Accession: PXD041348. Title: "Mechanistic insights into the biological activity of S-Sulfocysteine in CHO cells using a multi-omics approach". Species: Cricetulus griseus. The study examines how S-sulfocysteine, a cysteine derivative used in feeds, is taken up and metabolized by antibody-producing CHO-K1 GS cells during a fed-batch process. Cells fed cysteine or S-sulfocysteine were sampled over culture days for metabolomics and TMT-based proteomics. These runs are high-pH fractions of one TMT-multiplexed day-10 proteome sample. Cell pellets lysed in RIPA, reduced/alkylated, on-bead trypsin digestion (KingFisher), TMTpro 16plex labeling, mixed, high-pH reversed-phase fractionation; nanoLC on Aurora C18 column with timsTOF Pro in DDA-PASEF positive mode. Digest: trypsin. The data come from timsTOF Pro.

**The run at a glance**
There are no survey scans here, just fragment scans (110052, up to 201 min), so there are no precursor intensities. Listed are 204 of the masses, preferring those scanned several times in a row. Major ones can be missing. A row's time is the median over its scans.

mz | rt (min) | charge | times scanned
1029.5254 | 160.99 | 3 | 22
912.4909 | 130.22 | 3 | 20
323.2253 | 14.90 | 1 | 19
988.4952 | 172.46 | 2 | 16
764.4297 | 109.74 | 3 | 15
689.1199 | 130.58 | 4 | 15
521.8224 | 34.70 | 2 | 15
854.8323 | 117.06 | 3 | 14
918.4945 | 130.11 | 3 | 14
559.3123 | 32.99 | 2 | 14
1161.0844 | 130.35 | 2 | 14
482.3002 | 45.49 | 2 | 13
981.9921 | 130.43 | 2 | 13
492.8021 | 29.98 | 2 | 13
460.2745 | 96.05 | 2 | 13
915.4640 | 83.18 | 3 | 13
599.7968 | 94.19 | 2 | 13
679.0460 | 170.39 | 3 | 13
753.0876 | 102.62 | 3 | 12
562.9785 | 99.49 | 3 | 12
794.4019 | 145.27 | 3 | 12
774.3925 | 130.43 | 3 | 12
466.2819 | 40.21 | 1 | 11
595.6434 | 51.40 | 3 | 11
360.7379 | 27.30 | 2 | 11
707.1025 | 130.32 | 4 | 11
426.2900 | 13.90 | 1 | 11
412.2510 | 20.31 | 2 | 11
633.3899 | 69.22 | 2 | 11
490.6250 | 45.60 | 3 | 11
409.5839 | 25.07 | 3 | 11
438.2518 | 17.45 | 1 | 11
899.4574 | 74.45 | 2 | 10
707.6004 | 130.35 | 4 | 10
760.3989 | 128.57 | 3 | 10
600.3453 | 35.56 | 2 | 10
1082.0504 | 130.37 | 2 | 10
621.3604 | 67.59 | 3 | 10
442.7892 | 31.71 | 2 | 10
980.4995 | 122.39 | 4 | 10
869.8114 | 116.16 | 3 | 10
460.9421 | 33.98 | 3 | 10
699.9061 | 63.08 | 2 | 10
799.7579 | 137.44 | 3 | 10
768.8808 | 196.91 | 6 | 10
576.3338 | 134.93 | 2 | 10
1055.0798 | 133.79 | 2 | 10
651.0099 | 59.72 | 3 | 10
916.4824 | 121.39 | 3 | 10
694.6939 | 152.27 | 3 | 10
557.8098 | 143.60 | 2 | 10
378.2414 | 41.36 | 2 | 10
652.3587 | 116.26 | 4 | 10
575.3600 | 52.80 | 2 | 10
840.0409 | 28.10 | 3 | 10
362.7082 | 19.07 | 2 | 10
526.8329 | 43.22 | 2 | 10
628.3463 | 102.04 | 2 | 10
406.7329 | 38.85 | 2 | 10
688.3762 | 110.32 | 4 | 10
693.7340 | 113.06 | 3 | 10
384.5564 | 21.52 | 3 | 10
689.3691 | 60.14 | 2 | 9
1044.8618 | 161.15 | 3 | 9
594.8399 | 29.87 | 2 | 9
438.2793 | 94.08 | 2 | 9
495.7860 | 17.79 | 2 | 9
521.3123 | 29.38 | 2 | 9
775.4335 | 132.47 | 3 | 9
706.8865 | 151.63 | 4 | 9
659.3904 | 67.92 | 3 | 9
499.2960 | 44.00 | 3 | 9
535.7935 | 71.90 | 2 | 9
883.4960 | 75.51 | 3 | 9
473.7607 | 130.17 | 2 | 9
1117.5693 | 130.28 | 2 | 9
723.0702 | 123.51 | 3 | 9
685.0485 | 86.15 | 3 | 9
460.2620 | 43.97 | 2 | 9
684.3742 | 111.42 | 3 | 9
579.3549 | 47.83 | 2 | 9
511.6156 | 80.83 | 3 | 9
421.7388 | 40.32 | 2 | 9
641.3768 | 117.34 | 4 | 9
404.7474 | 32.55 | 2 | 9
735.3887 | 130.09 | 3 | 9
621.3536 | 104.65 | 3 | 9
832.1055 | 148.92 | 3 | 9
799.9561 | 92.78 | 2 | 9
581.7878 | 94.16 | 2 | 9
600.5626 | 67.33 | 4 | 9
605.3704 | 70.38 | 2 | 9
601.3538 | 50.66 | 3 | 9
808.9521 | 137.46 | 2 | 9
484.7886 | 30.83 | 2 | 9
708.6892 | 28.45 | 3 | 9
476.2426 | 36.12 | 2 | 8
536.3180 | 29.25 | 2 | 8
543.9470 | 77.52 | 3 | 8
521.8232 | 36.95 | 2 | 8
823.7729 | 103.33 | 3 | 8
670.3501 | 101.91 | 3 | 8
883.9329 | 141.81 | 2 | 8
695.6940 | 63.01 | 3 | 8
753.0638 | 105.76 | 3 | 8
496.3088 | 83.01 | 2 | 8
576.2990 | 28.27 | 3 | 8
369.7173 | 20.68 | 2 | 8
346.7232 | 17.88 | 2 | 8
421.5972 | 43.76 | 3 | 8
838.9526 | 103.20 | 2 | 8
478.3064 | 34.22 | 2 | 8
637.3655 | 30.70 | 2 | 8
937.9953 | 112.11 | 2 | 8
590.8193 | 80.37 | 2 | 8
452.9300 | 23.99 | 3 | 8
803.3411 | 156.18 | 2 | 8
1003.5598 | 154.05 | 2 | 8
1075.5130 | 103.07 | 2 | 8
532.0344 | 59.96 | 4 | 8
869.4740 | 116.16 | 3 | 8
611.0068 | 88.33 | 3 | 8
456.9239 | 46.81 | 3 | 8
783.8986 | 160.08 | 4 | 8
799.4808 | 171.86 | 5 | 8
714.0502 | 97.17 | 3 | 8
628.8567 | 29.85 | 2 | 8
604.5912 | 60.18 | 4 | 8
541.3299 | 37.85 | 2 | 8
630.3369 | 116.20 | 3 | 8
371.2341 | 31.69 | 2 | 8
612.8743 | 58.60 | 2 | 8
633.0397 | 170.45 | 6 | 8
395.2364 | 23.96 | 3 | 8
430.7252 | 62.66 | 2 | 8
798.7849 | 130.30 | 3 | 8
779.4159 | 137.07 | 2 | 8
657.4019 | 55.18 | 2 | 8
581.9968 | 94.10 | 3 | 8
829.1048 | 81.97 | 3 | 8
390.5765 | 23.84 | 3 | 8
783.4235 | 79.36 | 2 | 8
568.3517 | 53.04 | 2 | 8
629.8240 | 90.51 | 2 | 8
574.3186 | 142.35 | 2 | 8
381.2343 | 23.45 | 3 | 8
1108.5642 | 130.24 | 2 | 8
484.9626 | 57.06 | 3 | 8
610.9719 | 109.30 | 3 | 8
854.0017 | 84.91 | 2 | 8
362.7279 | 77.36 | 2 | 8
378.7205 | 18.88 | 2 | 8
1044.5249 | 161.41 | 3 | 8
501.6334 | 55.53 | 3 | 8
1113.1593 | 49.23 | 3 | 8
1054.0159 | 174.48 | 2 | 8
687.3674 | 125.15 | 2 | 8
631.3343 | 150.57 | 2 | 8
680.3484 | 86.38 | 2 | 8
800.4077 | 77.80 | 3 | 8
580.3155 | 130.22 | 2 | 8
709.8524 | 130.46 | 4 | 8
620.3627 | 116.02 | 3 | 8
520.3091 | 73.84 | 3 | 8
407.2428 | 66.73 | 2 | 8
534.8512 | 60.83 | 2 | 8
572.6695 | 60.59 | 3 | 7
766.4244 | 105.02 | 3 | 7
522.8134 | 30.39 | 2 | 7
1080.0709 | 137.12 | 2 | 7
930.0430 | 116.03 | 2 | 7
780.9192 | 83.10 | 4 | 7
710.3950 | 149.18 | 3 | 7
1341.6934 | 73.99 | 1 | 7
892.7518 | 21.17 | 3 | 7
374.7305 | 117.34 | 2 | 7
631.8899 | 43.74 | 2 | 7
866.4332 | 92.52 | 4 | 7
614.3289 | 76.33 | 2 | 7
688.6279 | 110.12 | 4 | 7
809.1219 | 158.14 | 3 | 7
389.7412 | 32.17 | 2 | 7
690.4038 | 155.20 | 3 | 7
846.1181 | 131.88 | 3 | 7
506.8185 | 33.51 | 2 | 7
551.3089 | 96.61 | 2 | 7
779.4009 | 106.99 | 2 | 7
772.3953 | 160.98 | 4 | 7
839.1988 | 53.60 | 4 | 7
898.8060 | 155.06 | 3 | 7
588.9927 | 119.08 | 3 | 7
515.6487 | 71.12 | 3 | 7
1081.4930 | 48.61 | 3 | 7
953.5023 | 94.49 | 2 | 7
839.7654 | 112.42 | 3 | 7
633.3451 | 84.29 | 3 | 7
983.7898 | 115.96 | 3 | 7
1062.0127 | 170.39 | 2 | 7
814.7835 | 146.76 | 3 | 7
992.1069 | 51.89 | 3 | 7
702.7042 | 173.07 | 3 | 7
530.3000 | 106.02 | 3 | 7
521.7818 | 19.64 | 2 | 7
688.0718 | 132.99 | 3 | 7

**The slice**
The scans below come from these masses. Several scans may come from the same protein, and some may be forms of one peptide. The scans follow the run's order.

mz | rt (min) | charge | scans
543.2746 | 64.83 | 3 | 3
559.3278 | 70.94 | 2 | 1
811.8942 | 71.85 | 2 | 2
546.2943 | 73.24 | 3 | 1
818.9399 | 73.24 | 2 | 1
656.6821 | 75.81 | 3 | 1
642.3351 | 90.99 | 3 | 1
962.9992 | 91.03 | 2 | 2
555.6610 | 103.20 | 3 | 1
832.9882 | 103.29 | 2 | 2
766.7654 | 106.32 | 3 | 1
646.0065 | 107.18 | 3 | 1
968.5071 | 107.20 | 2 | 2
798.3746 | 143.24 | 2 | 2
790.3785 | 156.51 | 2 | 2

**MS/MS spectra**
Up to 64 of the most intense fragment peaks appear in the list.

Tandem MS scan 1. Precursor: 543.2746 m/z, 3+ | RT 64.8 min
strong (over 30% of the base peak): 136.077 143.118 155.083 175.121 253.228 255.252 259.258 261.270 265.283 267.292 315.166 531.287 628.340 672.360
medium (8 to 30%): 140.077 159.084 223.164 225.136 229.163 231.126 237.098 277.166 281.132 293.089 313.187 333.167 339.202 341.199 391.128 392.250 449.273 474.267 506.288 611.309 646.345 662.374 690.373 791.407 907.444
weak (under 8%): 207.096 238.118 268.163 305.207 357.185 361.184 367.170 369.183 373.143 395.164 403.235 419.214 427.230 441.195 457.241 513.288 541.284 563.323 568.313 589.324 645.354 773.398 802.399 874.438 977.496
Assignment: no confident match

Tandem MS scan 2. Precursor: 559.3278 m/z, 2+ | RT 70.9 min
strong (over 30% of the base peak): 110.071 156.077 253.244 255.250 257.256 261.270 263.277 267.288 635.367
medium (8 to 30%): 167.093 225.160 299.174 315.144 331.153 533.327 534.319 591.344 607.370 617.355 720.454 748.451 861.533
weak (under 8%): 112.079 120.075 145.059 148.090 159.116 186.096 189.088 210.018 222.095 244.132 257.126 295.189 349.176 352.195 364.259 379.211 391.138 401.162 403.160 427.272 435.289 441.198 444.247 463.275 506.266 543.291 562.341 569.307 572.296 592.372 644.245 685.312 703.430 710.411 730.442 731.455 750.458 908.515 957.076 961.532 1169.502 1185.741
Assignment: (tmtpro)-SAATLITH - 0.99
Fragment matches:
y1: 156.077
y2: 257.126
b3: 534.319
b4: 635.367
b5: 748.451
b6: 861.533
y3-H2O: 352.195
b4-H2O: 617.355
b5-H2O: 730.442
a2: 435.289
a4: 607.370
a5: 720.454
immonium H: 110.071

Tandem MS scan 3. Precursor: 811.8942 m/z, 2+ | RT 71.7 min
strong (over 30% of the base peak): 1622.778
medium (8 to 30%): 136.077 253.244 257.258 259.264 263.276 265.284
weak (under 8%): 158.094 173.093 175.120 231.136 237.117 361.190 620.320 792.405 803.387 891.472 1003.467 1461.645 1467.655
Assignment: no reliable match

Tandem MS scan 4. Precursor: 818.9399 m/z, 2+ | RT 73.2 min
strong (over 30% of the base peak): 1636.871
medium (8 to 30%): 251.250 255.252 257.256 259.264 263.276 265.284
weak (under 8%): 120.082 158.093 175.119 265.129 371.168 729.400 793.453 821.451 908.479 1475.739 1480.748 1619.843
Assignment: (tmtpro)-QNFVDQQGQLR - 0.90
Fragment matches:
y1: 175.119
y6: 729.400
b4: 793.453
b5: 908.479
y1-NH3: 158.093
p: 1636.871
immonium F: 120.082

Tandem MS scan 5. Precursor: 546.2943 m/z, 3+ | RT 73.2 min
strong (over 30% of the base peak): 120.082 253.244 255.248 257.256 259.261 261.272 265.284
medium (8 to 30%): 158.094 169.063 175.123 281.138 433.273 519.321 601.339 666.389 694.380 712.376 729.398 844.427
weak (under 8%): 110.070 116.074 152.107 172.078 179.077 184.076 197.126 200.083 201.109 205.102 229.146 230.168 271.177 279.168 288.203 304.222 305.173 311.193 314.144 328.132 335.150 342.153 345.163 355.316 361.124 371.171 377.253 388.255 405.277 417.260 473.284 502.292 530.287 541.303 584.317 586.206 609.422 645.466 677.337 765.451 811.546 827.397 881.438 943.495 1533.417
Assignment: (tmtpro)-QNFVDQQGQLR - 0.99
Fragment matches:
y2: 288.203
y4: 473.284
y5: 601.339
y6: 729.398
y7: 844.427
y8: 943.495
b1: 433.273
b3: 694.380
y1-NH3: 158.094
y2-NH3: 271.177
y5-NH3: 584.317
y6-NH3: 712.376
y7-NH3: 827.397
b2-NH3: 530.287
a1: 405.277
a2: 519.321
a3: 666.389
internal-QQG: 314.144
immonium F: 120.082

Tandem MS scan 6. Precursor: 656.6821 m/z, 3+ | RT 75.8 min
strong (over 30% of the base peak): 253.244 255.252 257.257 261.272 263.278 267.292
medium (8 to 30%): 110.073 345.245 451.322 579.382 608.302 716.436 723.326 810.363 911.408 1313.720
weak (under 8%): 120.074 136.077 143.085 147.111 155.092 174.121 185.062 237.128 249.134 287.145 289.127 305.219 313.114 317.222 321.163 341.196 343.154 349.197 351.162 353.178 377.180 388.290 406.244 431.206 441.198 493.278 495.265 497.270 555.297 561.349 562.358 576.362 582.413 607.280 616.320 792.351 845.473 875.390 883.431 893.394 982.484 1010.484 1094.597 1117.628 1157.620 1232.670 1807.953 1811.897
Assignment: (tmtpro)-GMDDSTVLEHQK(tmtpro) - 0.99
Fragment matches:
y1: 451.322
y2: 579.382
y3: 716.436
y4: 845.473
b2: 493.278
b3: 608.302
b4: 723.326
b5: 810.363
b6: 911.408
b7: 1010.484
y2-NH3: 562.358
b5-H2O: 792.351
b6-H2O: 893.394
a7: 982.484
immonium H: 110.073

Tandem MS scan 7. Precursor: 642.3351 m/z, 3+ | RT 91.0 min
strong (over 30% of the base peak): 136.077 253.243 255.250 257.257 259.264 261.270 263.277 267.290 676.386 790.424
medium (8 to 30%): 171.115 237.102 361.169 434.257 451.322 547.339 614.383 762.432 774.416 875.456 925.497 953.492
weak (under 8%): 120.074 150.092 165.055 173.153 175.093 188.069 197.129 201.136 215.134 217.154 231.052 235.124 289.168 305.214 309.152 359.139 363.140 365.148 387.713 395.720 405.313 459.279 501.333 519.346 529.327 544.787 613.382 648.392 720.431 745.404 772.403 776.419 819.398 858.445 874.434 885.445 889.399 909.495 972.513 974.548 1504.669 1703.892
Assignment: (tmtpro)-EIENYPTC(cam)YK(tmtpro) - 0.99
Fragment matches:
y1: 451.322
y2: 614.383
y3: 774.416
y3²⁺: 387.713
y4: 875.456
y5: 972.513
b1: 434.257
b2: 547.339
b3: 676.386
b4: 790.424
b5: 953.492
y4-NH3: 858.445
b2-H2O: 529.327
b4-H2O: 772.403
a2: 519.346
a3: 648.392
a4: 762.432
a5: 925.497
internal-PTC(cam): 359.139
immonium Y: 136.077
tag ion: 305.214

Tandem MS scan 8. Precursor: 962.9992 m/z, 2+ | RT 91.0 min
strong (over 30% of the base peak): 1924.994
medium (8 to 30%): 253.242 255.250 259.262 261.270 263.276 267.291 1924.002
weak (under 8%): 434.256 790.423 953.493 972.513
The same neutral mass as scan 7, at another charge and at about the same time. The peaks in common include scan 7's b1, b4, b5 and y5.
Assignment: (tmtpro)-EIENYPTC(cam)YK(tmtpro) - 0.90
Fragment matches:
y5: 972.513
b1: 434.256
b4: 790.423
b5: 953.493
p: 1924.994

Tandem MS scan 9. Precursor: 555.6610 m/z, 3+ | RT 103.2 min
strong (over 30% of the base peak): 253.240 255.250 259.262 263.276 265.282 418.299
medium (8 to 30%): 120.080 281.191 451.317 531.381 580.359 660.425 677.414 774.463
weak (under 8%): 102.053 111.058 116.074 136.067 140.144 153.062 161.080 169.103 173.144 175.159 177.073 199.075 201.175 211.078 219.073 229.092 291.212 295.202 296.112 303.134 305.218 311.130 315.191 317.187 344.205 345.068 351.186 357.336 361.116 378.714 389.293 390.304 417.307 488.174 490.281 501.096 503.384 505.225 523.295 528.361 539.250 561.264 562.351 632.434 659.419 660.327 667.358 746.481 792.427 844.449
Assignment: (tmtpro)-LIENVDPEK(tmtpro) - 0.99
Fragment matches:
y1: 451.317
y2: 580.359
y3: 677.414
y4: 792.427
b1: 418.299
b2: 531.381
b3: 660.425
b4: 774.463
y2-H2O: 562.351
a1: 390.304
a2: 503.384
a3: 632.434
immonium E: 102.053

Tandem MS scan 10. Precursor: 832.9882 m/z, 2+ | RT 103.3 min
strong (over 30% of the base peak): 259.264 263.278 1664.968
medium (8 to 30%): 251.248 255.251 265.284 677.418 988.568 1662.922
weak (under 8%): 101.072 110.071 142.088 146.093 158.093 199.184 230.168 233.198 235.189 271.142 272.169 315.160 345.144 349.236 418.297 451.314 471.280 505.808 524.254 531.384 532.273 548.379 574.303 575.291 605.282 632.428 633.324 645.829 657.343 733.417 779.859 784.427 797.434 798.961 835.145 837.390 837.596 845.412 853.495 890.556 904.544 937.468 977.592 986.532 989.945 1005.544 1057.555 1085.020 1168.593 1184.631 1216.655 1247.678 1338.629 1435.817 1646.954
Same neutral mass as scan 9, in a different charge state and at about the same time. The peaks in common include scan 9's b1, b2, y1 and y3.
Assignment: (tmtpro)-LIENVDPEK(tmtpro) - 0.90
Fragment matches:
y1: 451.314
y3: 677.418
y6: 1005.544
y8: 1247.678
b1: 418.297
b2: 531.384
b6: 988.568
a3: 632.428
p: 1664.968

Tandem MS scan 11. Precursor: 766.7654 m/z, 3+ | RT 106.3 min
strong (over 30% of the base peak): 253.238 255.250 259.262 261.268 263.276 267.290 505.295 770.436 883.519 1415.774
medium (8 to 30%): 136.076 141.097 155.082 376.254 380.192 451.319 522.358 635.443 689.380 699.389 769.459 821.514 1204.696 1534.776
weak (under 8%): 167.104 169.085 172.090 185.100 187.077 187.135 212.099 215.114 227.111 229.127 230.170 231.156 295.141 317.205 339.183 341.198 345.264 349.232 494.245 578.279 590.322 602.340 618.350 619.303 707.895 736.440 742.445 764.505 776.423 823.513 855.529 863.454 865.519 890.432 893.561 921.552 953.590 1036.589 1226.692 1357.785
Assignment: (tmtpro)-AEPPALPGGPAGGTGELAK(tmtpro) - 0.99
Fragment matches:
y1: 451.319
y2: 522.358
y3: 635.443
y5: 821.514
y8: 1036.589
y10: 1204.696
y13: 1415.774
b1: 376.254
b2: 505.295
b3: 602.340
b4: 699.389
b5: 770.436
b6: 883.519
b6-H2O: 865.519
a5: 742.445
a6: 855.529
internal-PGGPA: 380.192

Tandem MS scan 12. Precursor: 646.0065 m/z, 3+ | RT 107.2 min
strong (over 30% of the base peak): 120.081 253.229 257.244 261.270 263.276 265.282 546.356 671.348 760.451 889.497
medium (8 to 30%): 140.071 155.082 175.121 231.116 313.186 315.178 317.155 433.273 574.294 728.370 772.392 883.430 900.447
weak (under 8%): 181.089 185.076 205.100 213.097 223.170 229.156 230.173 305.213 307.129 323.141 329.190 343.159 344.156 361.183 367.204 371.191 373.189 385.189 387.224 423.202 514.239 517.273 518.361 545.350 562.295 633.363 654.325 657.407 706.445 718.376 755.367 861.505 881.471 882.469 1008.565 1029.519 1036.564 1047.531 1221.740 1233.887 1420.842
Assignment: (tmtpro)-QLVDEFQTPGGVGER - 0.99
Fragment matches:
y1: 175.121
y3: 361.183
y5: 517.273
y6: 574.294
y7: 671.348
y8: 772.392
y9: 900.447
y10: 1047.531
b1: 433.273
b2: 546.356
b4: 760.451
b5: 889.497
b6: 1036.564
y3-NH3: 344.156
y7-NH3: 654.325
y8-NH3: 755.367
y9-NH3: 883.430
y10-H2O: 1029.519
a2: 518.361
a5: 861.505
a6: 1008.565
internal-PG: 155.082
internal-GVGE: 343.159
immonium F: 120.081
tag ion: 305.213

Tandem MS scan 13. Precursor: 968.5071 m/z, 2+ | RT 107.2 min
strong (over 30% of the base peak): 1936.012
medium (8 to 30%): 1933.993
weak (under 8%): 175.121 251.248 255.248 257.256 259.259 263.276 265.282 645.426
Assignment: (tmtpro)-QLVDEFQTPGGVGER - 0.60 / something unlisted - 0.40
Fragment matches:
y1: 175.121
b3: 645.426
p: 1936.012

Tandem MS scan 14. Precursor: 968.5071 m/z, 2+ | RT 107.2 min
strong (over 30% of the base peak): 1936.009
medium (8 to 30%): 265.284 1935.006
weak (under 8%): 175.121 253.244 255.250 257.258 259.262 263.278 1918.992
Assignment: (tmtpro)-QLVDEFQTPGGVGER - 0.60 / something unlisted - 0.40
Fragment matches:
y1: 175.121
p: 1936.009

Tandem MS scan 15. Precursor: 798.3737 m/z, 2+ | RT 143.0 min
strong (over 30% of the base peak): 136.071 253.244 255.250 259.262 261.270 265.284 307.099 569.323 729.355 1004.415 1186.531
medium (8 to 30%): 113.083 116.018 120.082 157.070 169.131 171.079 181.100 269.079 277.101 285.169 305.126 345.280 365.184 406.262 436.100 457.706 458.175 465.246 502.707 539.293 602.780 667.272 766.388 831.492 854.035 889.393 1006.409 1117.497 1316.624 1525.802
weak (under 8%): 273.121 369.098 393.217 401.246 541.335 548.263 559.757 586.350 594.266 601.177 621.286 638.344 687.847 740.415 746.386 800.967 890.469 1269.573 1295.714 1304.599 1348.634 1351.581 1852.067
Assignment: (tmtpro)-TYC(cam)C(cam)DLSM(ox)LI - 0.99
Fragment matches:
b1: 406.262
b2: 569.323
b3: 729.355
b4: 889.393
b5: 1004.415
b6: 1117.497
b7-H2O: 1186.531
a2: 541.335

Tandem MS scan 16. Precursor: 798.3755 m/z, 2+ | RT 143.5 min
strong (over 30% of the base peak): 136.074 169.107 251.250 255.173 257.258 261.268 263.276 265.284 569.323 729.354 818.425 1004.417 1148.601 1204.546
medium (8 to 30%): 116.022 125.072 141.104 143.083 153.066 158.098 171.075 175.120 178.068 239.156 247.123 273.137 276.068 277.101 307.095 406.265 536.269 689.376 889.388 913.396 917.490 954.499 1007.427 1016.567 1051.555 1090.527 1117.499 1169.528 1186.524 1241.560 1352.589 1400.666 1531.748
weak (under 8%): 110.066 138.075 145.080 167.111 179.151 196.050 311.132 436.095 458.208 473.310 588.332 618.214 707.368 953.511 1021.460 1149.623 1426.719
Same precursor as scan 15 and at about the same time. Recurring here: scan 15's b1, b2, b3, b4, b5 and b6.
Assignment: (tmtpro)-TYC(cam)C(cam)DLSM(ox)LI - 0.99
Fragment matches:
y6: 707.368
b1: 406.265
b2: 569.323
b3: 729.354
b4: 889.388
b5: 1004.417
b6: 1117.499
b7: 1204.546
b7-H2O: 1186.524
internal-C(cam)C(cam)D: 436.095
immonium Y: 136.074

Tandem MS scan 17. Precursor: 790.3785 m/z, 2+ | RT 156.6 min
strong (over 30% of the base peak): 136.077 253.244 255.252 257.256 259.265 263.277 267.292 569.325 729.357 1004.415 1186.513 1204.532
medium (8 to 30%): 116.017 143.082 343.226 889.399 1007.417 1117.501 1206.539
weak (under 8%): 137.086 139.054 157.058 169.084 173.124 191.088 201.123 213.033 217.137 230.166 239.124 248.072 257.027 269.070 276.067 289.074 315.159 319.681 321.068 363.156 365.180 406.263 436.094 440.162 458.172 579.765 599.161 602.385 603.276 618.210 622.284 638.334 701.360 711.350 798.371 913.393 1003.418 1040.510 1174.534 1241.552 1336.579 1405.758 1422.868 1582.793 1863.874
Relative to scan 15, this peptide measures about 15.99 Da lighter. Recurring here: scan 15's b1, b2, b3, b5 and b6.
Assignment: (tmtpro)-TYC(cam)C(cam)DLSMLI - 0.99
Fragment matches:
b1: 406.263
b2: 569.325
b3: 729.357
b5: 1004.415
b6: 1117.501
b7: 1204.532
b3-H2O: 711.350
b7-H2O: 1186.513
a3: 701.360
internal-LS: 201.123
internal-C(cam)D-CO: 248.072
internal-C(cam)D: 276.067
internal-C(cam)C(cam): 321.068
internal-C(cam)C(cam)D: 436.094
internal-YC(cam)C(cam)D: 599.161
immonium Y: 136.077

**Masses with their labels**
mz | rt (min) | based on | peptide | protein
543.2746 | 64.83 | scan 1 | unassigned | -
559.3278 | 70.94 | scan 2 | (tmtpro)-SAATLITH | Mtch2
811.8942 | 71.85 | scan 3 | unassigned | -
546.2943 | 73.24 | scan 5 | (tmtpro)-QNFVDQQGQLR | Crat
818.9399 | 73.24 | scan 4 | (tmtpro)-QNFVDQQGQLR | Crat
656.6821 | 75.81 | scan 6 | (tmtpro)-GMDDSTVLEHQK(tmtpro) | Crat
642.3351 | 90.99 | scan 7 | (tmtpro)-EIENYPTC(cam)YK(tmtpro) | Napg
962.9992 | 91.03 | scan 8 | (tmtpro)-EIENYPTC(cam)YK(tmtpro) | Napg
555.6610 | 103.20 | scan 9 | (tmtpro)-LIENVDPEK(tmtpro) | Napg
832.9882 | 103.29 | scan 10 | (tmtpro)-LIENVDPEK(tmtpro) | Napg
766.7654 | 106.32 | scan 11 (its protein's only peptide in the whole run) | (tmtpro)-AEPPALPGGPAGGTGELAK(tmtpro) | Endog (rests on one peptide)
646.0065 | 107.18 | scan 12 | (tmtpro)-QLVDEFQTPGGVGER | Crat
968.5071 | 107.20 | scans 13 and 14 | (tmtpro)-QLVDEFQTPGGVGER (uncertain) | Crat, if the peptide is right
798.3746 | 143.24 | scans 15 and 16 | (tmtpro)-TYC(cam)C(cam)DLSM(ox)LI | Mtch2
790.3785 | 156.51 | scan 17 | (tmtpro)-TYC(cam)C(cam)DLSMLI | Mtch2

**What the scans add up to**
- Scans 2, 15, 16 and 17: 2 peptides of Mitochondrial carrier homolog 2 (Mtch2, A0A8C2N3N0). These scans cover residues 132-139 and 294-303 of its 303 residues.
- Scans 4, 5, 6 and 12: 3 peptides of Carnitine O-acetyltransferase (Crat, G3IL47). These scans cover residues 68-82, 127-137 and 481-492 of its 626 residues. Scans 13 and 14 may belong here too.
- Scans 7, 8, 9 and 10: 2 peptides of Gamma-soluble NSF attachment protein (Napg, A0A8C2MQ89). These scans cover residues 124-132 and 186-195 of its 312 residues.